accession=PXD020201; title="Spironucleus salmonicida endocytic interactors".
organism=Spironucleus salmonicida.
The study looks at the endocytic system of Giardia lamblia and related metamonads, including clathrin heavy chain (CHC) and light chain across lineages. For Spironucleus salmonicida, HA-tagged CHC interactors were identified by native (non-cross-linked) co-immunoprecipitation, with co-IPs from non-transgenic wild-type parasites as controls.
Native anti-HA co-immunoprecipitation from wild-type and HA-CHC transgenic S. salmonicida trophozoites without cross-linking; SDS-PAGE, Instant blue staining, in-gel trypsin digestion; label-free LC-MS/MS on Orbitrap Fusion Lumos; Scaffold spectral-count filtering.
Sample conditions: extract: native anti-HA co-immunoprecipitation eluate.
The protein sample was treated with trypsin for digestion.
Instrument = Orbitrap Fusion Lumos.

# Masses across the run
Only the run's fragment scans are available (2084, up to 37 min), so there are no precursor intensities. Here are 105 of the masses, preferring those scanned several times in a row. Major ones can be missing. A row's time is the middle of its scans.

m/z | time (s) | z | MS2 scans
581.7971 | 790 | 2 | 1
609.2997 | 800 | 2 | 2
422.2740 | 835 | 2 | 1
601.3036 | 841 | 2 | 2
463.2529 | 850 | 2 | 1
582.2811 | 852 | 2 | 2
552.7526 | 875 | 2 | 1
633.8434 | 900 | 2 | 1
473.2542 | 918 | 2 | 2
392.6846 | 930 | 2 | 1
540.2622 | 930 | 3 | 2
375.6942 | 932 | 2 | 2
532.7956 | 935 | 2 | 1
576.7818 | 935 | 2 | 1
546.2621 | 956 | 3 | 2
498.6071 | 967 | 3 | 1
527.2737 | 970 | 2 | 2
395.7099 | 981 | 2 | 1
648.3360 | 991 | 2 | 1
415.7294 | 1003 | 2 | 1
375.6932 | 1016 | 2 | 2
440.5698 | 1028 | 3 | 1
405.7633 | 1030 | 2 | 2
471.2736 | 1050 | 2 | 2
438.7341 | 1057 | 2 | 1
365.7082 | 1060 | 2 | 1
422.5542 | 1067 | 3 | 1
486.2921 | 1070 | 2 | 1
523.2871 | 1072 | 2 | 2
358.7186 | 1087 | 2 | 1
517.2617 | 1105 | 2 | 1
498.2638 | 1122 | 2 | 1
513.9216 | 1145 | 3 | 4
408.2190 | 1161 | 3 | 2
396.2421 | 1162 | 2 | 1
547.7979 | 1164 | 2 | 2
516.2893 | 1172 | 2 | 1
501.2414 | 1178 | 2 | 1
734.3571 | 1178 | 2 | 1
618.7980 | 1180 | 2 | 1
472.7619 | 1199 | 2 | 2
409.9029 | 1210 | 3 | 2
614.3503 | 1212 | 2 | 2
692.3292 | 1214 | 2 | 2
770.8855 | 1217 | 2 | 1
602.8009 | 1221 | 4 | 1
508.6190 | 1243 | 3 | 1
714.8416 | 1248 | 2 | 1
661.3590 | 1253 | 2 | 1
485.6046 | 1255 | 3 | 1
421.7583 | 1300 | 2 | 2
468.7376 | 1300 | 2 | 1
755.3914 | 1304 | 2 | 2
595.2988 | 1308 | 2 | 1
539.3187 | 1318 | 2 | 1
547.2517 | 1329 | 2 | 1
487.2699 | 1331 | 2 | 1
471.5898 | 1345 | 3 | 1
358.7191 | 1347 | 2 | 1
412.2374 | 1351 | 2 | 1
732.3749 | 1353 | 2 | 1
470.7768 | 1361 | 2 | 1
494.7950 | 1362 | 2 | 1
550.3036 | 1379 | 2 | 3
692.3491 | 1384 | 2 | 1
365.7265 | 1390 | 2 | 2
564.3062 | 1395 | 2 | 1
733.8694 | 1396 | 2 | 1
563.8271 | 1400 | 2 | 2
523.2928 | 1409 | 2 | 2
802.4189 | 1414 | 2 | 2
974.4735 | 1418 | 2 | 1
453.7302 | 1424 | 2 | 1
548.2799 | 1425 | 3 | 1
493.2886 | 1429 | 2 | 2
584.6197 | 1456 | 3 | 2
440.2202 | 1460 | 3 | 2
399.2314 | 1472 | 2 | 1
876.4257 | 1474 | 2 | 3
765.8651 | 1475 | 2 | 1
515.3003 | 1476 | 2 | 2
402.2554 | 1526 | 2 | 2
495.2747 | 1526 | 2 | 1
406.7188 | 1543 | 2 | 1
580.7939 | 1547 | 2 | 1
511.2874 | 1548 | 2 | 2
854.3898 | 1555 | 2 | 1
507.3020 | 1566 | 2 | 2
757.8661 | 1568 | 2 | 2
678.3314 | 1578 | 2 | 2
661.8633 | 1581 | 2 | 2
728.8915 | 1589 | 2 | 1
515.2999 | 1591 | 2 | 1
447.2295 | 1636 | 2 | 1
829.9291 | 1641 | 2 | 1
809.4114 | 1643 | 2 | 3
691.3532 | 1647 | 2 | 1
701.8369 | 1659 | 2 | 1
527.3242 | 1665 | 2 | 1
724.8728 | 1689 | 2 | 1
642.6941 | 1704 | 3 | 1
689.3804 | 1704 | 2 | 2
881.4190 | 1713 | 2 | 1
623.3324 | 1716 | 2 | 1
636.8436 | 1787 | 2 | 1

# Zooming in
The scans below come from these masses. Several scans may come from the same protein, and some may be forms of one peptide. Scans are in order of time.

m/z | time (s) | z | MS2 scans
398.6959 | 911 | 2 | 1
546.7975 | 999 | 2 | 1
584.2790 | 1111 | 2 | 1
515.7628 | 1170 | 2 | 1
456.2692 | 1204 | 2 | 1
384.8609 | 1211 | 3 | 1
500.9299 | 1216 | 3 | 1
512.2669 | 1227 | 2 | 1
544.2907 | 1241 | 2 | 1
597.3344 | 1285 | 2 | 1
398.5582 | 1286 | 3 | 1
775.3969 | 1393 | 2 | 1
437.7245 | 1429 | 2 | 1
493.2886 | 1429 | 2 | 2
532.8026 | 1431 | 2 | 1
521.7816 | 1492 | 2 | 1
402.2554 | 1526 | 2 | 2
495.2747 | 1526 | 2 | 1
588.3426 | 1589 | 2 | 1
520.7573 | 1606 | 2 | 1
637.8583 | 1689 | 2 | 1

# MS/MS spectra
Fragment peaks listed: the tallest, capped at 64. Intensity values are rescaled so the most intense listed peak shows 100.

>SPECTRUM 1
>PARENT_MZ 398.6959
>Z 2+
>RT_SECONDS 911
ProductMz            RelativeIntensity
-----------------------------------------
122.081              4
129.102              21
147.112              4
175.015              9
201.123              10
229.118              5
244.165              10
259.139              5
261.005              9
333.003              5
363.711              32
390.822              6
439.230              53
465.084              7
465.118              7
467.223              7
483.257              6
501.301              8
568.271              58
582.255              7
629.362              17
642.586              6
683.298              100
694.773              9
Peak labels: no ion series assigned
Putative peptide: no confident match

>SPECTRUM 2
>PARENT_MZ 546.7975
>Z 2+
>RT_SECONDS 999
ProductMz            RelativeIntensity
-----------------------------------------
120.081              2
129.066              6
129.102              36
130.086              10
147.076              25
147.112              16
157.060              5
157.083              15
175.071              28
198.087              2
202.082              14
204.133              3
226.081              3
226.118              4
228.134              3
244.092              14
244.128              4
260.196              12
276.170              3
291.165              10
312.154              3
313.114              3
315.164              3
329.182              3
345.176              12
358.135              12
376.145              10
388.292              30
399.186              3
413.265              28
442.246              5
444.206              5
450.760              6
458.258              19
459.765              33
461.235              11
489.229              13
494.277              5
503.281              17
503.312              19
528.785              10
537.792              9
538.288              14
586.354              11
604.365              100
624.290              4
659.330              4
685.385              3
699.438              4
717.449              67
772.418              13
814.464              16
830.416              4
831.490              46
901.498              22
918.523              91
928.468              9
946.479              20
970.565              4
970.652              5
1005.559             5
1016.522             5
Peak labels: y1-H2O at 129.102, y1-NH3 at 130.086, a2 at 147.076, y1 at 147.112, b2-H2O at 157.060, b2 at 175.071, internal SN at 202.082, internal NL at 228.134, b3-H2O at 244.092, internal DK at 244.128, y2 at 260.196, internal SNL at 315.164, internal NLT at 329.182, internal TDK at 345.176, b4-H2O at 358.135, b4 at 376.145, y3 at 388.292, internal NLTD at 444.206, y8-H2O++ at 450.760, internal LTDK at 458.258, y8++ at 459.765, a5 at 461.235, b5 at 489.229, y9-H2O++ at 494.277, y9++ at 503.281, y4 at 503.312, prec-H2O++ at 537.792, prec-NH3++ at 538.288, y5-H2O at 586.354, y5 at 604.365, y6-H2O at 699.438, y6 at 717.449, y7-NH3 at 814.464, y7 at 831.490, y8-NH3 at 901.498, y8 at 918.523, b9-H2O at 928.468, b9 at 946.479, y9 at 1005.559
Putative peptide: SSSNLTDKLK
How sure: 99%
From: CCDC113/CCDC96 coiled-coil domain-containing protein (SS50377_15633, V6LLI6)

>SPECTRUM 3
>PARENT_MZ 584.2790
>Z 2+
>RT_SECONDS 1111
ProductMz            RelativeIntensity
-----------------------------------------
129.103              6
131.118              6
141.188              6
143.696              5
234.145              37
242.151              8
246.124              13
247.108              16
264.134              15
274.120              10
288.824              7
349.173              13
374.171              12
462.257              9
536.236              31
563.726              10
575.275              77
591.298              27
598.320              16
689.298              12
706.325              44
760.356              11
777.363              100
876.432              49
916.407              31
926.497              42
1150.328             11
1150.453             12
Peak labels: y1-H2O at 129.103, y2 at 234.145, a2 at 264.134, b2-H2O at 274.120, y3 at 349.173, b3-NH3 at 374.171, y4 at 462.257, prec-H2O++ at 575.275, y5 at 591.298, y6-NH3 at 689.298, y6 at 706.325, y7 at 777.363, y8 at 876.432, b8-H2O at 916.407
Putative peptide: QYVADEIDSK
How sure: 99%
From: FAM13A-like domain-containing protein (SS50377_10039, V6M0L6)

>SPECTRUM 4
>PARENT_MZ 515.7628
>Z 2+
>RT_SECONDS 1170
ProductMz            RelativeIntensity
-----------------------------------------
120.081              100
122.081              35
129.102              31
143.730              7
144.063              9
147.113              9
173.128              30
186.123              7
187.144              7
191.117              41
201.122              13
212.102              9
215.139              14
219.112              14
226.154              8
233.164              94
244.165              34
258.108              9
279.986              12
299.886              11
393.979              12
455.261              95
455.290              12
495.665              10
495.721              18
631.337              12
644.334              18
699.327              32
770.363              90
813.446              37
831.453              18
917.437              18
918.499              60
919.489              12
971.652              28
Peak labels: imm F at 120.081, y1-H2O at 129.102, y1 at 147.113, internal FA-CO at 191.117, internal PN at 212.102, internal FA at 219.112, y2-H2O at 226.154, a2 at 233.164, y2 at 244.165, y4 at 455.261, y6 at 699.327, y7 at 770.363, y8 at 917.437
Putative peptide: LFAEDPNPK
How sure: 99%
From: Aspartate aminotransferase (SS50377_16236, V6LHY8)

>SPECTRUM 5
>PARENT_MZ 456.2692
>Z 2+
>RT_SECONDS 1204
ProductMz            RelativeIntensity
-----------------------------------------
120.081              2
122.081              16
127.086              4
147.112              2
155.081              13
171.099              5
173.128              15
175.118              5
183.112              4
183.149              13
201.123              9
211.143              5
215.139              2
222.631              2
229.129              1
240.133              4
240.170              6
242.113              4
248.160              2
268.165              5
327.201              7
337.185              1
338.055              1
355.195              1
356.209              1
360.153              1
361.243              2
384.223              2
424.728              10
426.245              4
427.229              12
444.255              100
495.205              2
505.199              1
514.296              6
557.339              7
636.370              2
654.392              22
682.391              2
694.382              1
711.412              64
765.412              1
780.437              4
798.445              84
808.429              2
Peak labels: internal GP-CO at 127.086, internal GP at 155.081, a2 at 173.128, y1 at 175.118, b2-H2O at 183.112, internal PI-CO at 183.149, b2 at 201.123, internal PI at 211.143, y4++ at 222.631, y2-NH3 at 229.129, b3-H2O at 240.133, internal SGP at 242.113, internal GPI at 268.165, a4 at 327.201, b4-H2O at 337.185, b4 at 355.195, y7++ at 356.209, y4-H2O at 426.245, y4-NH3 at 427.229, y4 at 444.255, y5 at 557.339, y6 at 654.392, y7-NH3 at 694.382, y7 at 711.412, y8-H2O at 780.437, y8 at 798.445
Putative peptide: ISGPIPTAR
How sure: 99%
From: Brix domain-containing protein (SS50377_13431, V6LQV2)

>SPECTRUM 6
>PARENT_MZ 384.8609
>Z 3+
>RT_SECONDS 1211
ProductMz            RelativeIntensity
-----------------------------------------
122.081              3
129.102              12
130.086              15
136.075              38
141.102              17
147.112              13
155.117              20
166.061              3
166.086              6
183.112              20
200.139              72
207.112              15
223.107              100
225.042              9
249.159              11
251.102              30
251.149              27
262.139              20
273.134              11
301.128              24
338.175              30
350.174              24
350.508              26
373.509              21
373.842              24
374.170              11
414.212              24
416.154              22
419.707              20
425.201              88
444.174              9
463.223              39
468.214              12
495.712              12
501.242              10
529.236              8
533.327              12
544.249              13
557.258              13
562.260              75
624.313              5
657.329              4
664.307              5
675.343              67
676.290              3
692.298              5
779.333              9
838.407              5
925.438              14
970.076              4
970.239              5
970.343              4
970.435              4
Peak labels: y1-H2O at 129.102, y1-NH3 at 130.086, imm Y at 136.075, y1 at 147.112, a2 at 200.139, internal SY-CO at 223.107, internal SY at 251.102, internal LH at 251.149, y2 at 262.139, internal HY-CO at 273.134, internal HY at 301.128, y5++ at 338.175, internal YLH at 414.212, internal HYD at 416.154, y6++ at 419.707, y3 at 425.201, y7++ at 463.223, internal SYLH at 501.242, internal LHYD at 529.236, y4-H2O at 544.249, y4 at 562.260, y5-H2O at 657.329, y5 at 675.343, y6 at 838.407, y7 at 925.438
Putative peptide: NISYLHYDK
How sure: 99%
From: Alcohol dehydrogenase (SS50377_15735, V6LUE4)

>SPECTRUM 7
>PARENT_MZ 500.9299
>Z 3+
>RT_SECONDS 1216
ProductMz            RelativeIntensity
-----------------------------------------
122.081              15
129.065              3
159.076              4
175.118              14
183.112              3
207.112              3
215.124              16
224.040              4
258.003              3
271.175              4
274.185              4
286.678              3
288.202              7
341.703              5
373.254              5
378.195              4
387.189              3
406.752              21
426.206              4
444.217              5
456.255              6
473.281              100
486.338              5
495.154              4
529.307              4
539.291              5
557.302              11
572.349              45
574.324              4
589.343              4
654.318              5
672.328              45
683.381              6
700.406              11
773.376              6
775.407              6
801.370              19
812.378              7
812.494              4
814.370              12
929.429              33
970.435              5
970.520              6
Peak labels: internal AS at 159.076, y1 at 175.118, y2-NH3 at 271.175, y5++ at 286.678, y2 at 288.202, internal ASLD at 387.189, b4-H2O at 426.206, b4 at 444.217, y4-NH3 at 456.255, y4 at 473.281, a5 at 529.307, b5-H2O at 539.291, b5 at 557.302, y5 at 572.349, b6-H2O at 654.318, b6 at 672.328, y6-NH3 at 683.381, y6 at 700.406, a7 at 773.376, b7 at 801.370, b8 at 929.429
Putative peptide: ERASLDEQVGQLR
How sure: 99%
From: CCDC113/CCDC96 coiled-coil domain-containing protein (SS50377_15633, V6LLI6)

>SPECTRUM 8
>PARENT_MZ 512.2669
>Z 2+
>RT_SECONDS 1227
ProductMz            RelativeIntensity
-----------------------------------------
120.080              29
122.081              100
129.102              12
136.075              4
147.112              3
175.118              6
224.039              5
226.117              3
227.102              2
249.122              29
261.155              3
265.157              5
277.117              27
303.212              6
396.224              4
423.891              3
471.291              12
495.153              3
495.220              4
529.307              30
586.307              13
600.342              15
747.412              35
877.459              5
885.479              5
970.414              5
Peak labels: imm F at 120.080, y1 at 175.118, internal PE at 227.102, a2 at 249.122, y4++ at 265.157, b2 at 277.117, y2 at 303.212, b4 at 495.220, y4 at 529.307, y5 at 600.342, y6 at 747.412
Putative peptide: FEFAPEKR
How sure: 99%
From: Alcohol dehydrogenase (SS50377_15735, V6LUE4)

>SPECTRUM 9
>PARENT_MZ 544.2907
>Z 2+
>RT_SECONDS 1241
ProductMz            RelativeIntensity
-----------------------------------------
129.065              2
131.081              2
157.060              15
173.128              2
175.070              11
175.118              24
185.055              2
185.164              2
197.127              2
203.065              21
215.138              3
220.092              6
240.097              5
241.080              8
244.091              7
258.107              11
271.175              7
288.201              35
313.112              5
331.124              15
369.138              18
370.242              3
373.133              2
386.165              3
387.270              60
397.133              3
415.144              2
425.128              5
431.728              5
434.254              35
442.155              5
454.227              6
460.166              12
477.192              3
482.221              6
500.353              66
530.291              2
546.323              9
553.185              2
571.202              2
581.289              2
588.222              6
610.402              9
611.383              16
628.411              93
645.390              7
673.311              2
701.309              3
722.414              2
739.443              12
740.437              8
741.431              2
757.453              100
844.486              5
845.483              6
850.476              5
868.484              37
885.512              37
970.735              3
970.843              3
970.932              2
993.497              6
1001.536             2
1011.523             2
Peak labels: a2 at 175.070, y1 at 175.118, b2-H2O at 185.055, b2 at 203.065, internal QE-H2O at 240.097, internal DQ at 244.091, internal QE at 258.107, y2-NH3 at 271.175, y2 at 288.201, b3-H2O at 313.112, b3 at 331.124, y3-NH3 at 370.242, internal DQE at 373.133, internal QEQ at 386.165, y3 at 387.270, y7-H2O++ at 434.254, b4-H2O at 442.155, b4 at 460.166, y4 at 500.353, b5-NH3 at 571.202, b5 at 588.222, y5-NH3 at 611.383, y5 at 628.411, a6 at 673.311, b6 at 701.309, y6-H2O at 739.443, y6 at 757.453, y7-NH3 at 868.484, y7 at 885.512
Putative peptide: SDQEQIVLR
How sure: 99%
From: CCDC113/CCDC96 coiled-coil domain-containing protein (SS50377_15633, V6LLI6)

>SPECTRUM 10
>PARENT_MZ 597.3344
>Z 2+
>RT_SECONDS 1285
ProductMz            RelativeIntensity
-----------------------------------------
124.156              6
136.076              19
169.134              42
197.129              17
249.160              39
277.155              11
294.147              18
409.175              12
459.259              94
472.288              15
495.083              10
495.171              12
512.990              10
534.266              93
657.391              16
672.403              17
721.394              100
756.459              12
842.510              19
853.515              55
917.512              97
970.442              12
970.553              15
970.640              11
Peak labels: imm Y at 136.076, internal PV-CO at 169.134, internal PV at 197.129, a2 at 249.160, b2 at 277.155, y2 at 294.147, y3 at 409.175, y8++ at 459.259, b6 at 657.391, y6 at 721.394, y7-CH4SO at 756.459, y8-CH4SO at 853.515, y8 at 917.512
Putative peptide: YLPVALKDM[Oxidation]K
How sure: 99%
From: Alcohol dehydrogenase (SS50377_15735, V6LUE4)

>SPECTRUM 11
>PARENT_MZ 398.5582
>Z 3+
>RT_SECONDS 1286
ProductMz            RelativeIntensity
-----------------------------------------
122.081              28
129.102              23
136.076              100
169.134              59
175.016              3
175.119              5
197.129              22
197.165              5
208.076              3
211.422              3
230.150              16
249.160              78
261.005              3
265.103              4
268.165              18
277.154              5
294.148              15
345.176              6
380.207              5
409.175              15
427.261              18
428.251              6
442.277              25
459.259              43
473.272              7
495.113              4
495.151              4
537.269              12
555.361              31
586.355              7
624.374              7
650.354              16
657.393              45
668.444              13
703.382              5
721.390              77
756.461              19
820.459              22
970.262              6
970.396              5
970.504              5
Same neutral mass as scan 10, at another charge and at about the same time. Recurring here: that scan's b2, b6, y2, y3, y6 and y8++.
Peak labels: y1-H2O at 129.102, imm Y at 136.076, internal PV-CO at 169.134, internal PV at 197.129, y2-CH4SO at 230.150, a2 at 249.160, internal PVA at 268.165, b2 at 277.154, y2 at 294.148, y3-CH4SO at 345.176, y3 at 409.175, y8-CH4SO++ at 427.261, internal ALKD at 428.251, y8++ at 459.259, b4 at 473.272, y4 at 537.269, y5-CH4SO at 586.355, internal PVALKD at 624.374, y5 at 650.354, b6 at 657.393, y6-H2O at 703.382, y6 at 721.390, y7-CH4SO at 756.461, y7 at 820.459
Putative peptide: YLPVALKDM[Oxidation]K
How sure: 99%
From: Alcohol dehydrogenase (SS50377_15735, V6LUE4)

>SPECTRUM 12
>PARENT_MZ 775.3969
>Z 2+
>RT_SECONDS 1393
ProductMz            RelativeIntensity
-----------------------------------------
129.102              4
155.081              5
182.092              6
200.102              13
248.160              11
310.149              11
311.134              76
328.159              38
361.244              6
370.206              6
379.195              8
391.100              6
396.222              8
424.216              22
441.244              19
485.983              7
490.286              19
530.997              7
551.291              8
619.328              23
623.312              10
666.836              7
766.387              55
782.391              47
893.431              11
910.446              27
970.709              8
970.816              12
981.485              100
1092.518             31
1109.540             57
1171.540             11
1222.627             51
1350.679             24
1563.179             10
Peak labels: y1-H2O at 129.102, b2-H2O at 182.092, b2 at 200.102, y2 at 248.160, b3-H2O at 310.149, b3-NH3 at 311.134, b3 at 328.159, y3 at 361.244, internal QLQ at 370.206, b4-NH3 at 424.216, b4 at 441.244, y4 at 490.286, b5-H2O at 551.291, y5 at 619.328, b6-NH3 at 623.312, y11-H2O++ at 666.836, prec-H2O++ at 766.387, y6 at 782.391, y7 at 910.446, y8 at 981.485, y9-NH3 at 1092.518, y9 at 1109.540, b10-H2O at 1171.540, y10 at 1222.627, y11 at 1350.679
Putative peptide: QAQLQAQYEELTK
How sure: 99%
From: CCDC113/CCDC96 coiled-coil domain-containing protein (SS50377_15633, V6LLI6)

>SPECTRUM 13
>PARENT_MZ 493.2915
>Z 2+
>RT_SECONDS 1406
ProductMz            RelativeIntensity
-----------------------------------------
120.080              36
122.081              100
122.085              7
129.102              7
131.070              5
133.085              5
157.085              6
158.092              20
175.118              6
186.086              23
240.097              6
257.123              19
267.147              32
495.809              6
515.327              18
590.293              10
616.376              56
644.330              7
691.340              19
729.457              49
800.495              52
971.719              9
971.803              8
Peak labels: a2 at 158.092, y1 at 175.118, b2 at 186.086, b3-NH3 at 240.097, b3 at 257.123, y4 at 515.327, y5 at 616.376, y6 at 729.457, y7 at 800.495
Putative peptide: NAALTLQVR
How sure: 99%
From: CCDC113/CCDC96 coiled-coil domain-containing protein (SS50377_15633, V6LLI6)

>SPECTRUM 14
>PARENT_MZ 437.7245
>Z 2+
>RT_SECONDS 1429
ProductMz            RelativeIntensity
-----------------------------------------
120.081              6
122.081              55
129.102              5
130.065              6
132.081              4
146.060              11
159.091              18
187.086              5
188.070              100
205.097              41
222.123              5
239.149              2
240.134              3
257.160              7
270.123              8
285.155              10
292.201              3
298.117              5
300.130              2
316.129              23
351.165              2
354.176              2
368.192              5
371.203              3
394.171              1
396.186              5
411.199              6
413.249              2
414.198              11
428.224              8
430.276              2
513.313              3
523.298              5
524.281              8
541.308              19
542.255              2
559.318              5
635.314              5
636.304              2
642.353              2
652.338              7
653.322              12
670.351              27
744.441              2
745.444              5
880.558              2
Peak labels: imm W at 159.091, y1-H2O at 187.086, y1 at 205.097, b2-H2O at 239.149, b2-NH3 at 240.134, b2 at 257.160, internal NGL at 285.155, internal QNG at 300.130, y2-H2O at 316.129, b3-NH3 at 354.176, b3 at 371.203, b4-NH3 at 411.199, internal NGLE at 414.198, b4 at 428.224, a5 at 513.313, b5-H2O at 523.298, b5-NH3 at 524.281, b5 at 541.308, a6 at 642.353, b6-H2O at 652.338, b6-NH3 at 653.322, b6 at 670.351
Putative peptide: KQNGLEW
How sure: 99%
From: CCDC113/CCDC96 coiled-coil domain-containing protein (SS50377_15633, V6LLI6)

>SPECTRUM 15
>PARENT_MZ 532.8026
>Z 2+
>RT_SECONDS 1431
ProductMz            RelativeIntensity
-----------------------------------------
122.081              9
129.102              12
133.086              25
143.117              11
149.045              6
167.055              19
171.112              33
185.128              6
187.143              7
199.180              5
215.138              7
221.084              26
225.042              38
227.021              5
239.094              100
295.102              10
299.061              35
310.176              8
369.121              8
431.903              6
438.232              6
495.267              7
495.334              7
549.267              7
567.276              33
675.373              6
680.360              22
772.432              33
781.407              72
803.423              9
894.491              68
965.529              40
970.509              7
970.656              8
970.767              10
Peak labels: y1-H2O at 129.102, a2 at 143.117, b2 at 171.112, internal AL at 185.128, internal LT-CO at 187.143, internal LT at 215.138, y2 at 310.176, y3 at 438.232, y4-H2O at 549.267, y4 at 567.276, y5 at 680.360, y6 at 781.407, y7 at 894.491, y8 at 965.529
Putative peptide: VALTIEQYK
How sure: 99%
From: Brix domain-containing protein (SS50377_13431, V6LQV2)

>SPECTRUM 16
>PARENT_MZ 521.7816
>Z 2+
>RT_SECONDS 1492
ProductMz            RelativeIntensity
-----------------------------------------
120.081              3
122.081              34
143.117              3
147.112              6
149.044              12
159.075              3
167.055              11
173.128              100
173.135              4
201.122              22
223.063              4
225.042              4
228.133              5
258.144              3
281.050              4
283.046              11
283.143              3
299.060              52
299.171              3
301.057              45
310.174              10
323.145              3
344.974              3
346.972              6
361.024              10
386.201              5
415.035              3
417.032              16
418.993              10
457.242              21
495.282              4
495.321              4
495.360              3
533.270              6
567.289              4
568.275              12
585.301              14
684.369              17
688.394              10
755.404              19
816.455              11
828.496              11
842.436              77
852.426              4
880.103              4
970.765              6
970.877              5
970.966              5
Peak labels: imm F at 120.081, y1 at 147.112, internal SA at 159.075, a2 at 173.128, b2 at 201.122, internal VQ at 228.133, internal SAV at 258.144, internal AVQ at 299.171, y2 at 310.174, internal SAVQ at 386.201, y3 at 457.242, y4-H2O at 567.289, y4-NH3 at 568.275, y4 at 585.301, y5 at 684.369, y6 at 755.404, y7 at 842.436
Putative peptide: SLSAVQFYK
How sure: 99%
From: FAM13A-like domain-containing protein (SS50377_10039, V6M0L6)

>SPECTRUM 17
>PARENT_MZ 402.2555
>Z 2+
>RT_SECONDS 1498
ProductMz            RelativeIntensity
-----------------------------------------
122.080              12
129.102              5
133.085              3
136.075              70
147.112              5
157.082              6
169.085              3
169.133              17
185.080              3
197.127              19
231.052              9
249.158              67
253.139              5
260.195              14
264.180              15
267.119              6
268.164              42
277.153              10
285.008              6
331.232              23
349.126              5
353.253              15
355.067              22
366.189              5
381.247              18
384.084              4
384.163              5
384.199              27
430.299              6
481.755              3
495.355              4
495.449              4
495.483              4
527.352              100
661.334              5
Relative to scan 11, this peptide measures about 390.16 Da lighter. The peaks in common include that scan's b2. Shifted by that mass, divided by the ion's charge: scan 11's y4 to 147.112 (y1 here), y5 to 260.195 (y2 here), y6 to 331.232 (y3 here), y7 to 430.299 (y4 here), y8++ to 264.180 (y5++ here).
Peak labels: y1-H2O at 129.102, imm Y at 136.075, y1 at 147.112, internal PV-CO at 169.133, internal PV at 197.127, a2 at 249.158, y2 at 260.195, y5++ at 264.180, internal PVA at 268.164, b2 at 277.153, y3 at 331.232, internal LPVA at 381.247, y4 at 430.299, y5 at 527.352
Putative peptide: YLPVALK
How sure: 99%
From: Alcohol dehydrogenase (SS50377_15735, V6LUE4)

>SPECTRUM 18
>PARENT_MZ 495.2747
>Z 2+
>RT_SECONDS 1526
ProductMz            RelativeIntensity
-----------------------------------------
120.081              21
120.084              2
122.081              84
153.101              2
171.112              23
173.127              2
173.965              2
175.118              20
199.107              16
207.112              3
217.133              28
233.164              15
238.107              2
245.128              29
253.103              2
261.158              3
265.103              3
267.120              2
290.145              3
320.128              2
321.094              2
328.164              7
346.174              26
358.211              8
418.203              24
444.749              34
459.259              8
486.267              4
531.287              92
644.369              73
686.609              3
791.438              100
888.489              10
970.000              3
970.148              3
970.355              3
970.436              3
Peak labels: imm F at 120.081, a2 at 171.112, y1 at 175.118, b2 at 199.107, internal PF-CO at 217.133, internal FI-CO at 233.164, internal PF at 245.128, internal FI at 261.158, y2 at 290.145, b3-H2O at 328.164, b3 at 346.174, internal PFI at 358.211, y3 at 418.203, y7++ at 444.749, b4 at 459.259, prec-H2O++ at 486.267, y4 at 531.287, y5 at 644.369, y6 at 791.438, y7 at 888.489
Putative peptide: TPFILQDR
How sure: 99%
From: FAM13A-like domain-containing protein (SS50377_10039, V6M0L6)

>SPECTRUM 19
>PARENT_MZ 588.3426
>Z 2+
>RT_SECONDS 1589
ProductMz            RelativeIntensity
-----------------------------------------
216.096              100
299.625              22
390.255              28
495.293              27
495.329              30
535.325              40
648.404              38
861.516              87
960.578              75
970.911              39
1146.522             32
Peak labels: b2 at 216.096, y4 at 535.325, y5 at 648.404, y7 at 861.516, y8 at 960.578
Putative peptide: SQVNVIFIQK
How sure: 90%
From: TCP-1 chaperonin subunit alpha (SS50377_18986, V6LAZ6)

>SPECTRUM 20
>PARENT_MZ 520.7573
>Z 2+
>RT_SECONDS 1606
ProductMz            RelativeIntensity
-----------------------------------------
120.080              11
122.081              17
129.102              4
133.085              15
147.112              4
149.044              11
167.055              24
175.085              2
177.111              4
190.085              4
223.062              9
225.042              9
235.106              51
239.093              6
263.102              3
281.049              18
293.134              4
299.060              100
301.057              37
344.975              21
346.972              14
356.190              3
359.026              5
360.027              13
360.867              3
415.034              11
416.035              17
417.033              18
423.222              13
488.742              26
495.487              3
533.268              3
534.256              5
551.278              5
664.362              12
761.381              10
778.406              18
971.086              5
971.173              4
Peak labels: imm F at 120.080, y1-H2O at 129.102, y1 at 147.112, a2 at 235.106, b2 at 263.102, internal NLQ at 356.190, y3 at 423.222, y4-H2O at 533.268, y4-NH3 at 534.256, y4 at 551.278, y5 at 664.362, y6-NH3 at 761.381, y6 at 778.406
Putative peptide: DFNLQFEK
How sure: 99%
From: FAM13A-like domain-containing protein (SS50377_10039, V6M0L6)

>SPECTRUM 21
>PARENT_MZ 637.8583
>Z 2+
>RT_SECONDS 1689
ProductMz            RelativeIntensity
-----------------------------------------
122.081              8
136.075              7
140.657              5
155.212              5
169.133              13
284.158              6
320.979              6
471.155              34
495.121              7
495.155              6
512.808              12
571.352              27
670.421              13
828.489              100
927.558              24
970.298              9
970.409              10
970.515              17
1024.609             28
Peak labels: imm Y at 136.075, internal SPV at 284.158, y10++ at 512.808, y5 at 571.352, y6 at 670.421, y8 at 828.489, y9 at 927.558, y10 at 1024.609
Putative peptide: YSPVSAVSLVPR
How sure: 90%
From: DNA-directed RNA polymerase RPB3 (SS50377_14437, V6LPE8)

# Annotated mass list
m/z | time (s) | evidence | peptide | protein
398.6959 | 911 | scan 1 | no label | -
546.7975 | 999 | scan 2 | SSSNLTDKLK | CCDC113/CCDC96 coiled-coil domain-containing protein (V6LLI6)
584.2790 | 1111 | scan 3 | QYVADEIDSK | FAM13A-like domain-containing protein (V6M0L6)
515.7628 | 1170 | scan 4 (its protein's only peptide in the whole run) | LFAEDPNPK | Aspartate aminotransferase (V6LHY8) (rests on one peptide)
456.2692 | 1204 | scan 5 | ISGPIPTAR | Brix domain-containing protein (V6LQV2)
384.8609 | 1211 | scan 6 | NISYLHYDK | Alcohol dehydrogenase (V6LUE4)
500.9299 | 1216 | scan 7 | ERASLDEQVGQLR | CCDC113/CCDC96 coiled-coil domain-containing protein (V6LLI6)
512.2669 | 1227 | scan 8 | FEFAPEKR | Alcohol dehydrogenase (V6LUE4)
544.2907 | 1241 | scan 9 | SDQEQIVLR | CCDC113/CCDC96 coiled-coil domain-containing protein (V6LLI6)
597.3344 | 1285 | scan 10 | YLPVALKDM[Oxidation]K | Alcohol dehydrogenase (V6LUE4)
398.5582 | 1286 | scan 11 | YLPVALKDM[Oxidation]K | Alcohol dehydrogenase (V6LUE4)
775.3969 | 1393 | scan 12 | QAQLQAQYEELTK | CCDC113/CCDC96 coiled-coil domain-containing protein (V6LLI6)
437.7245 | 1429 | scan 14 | KQNGLEW | CCDC113/CCDC96 coiled-coil domain-containing protein (V6LLI6)
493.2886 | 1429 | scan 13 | NAALTLQVR | CCDC113/CCDC96 coiled-coil domain-containing protein (V6LLI6)
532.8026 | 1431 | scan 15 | VALTIEQYK | Brix domain-containing protein (V6LQV2)
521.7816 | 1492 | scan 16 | SLSAVQFYK | FAM13A-like domain-containing protein (V6M0L6)
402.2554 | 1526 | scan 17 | YLPVALK | Alcohol dehydrogenase (V6LUE4)
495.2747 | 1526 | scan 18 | TPFILQDR | FAM13A-like domain-containing protein (V6M0L6)
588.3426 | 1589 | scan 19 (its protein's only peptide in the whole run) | SQVNVIFIQK | TCP-1 chaperonin subunit alpha (V6LAZ6) (rests on one peptide)
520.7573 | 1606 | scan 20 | DFNLQFEK | FAM13A-like domain-containing protein (V6M0L6)
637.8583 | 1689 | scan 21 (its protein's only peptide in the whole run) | YSPVSAVSLVPR | DNA-directed RNA polymerase RPB3 (V6LPE8) (rests on one peptide)

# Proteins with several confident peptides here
- Scans 2, 7, 9, 12, 13 and 14: 6 peptides of CCDC113/CCDC96 coiled-coil domain-containing protein (SS50377_15633, V6LLI6). These scans cover residues 98-106, 128-136, 184-193, 252-264, 321-333 and 338-344 of its 344 residues.
- Scans 3, 16, 18 and 20: 4 peptides of FAM13A-like domain-containing protein (SS50377_10039, V6M0L6). These scans cover residues 99-106, 218-225, 251-260 and 319-327 of its 364 residues.
- Scans 5 and 15: 2 peptides of Brix domain-containing protein (SS50377_13431, V6LQV2). These scans cover residues 16-24 and 132-140 of its 357 residues.
- Scans 6, 8, 10, 11 and 17: 4 peptides of Alcohol dehydrogenase (SS50377_15735, V6LUE4). These scans cover residues 71-79, 138-145 and 244-253 of its 403 residues.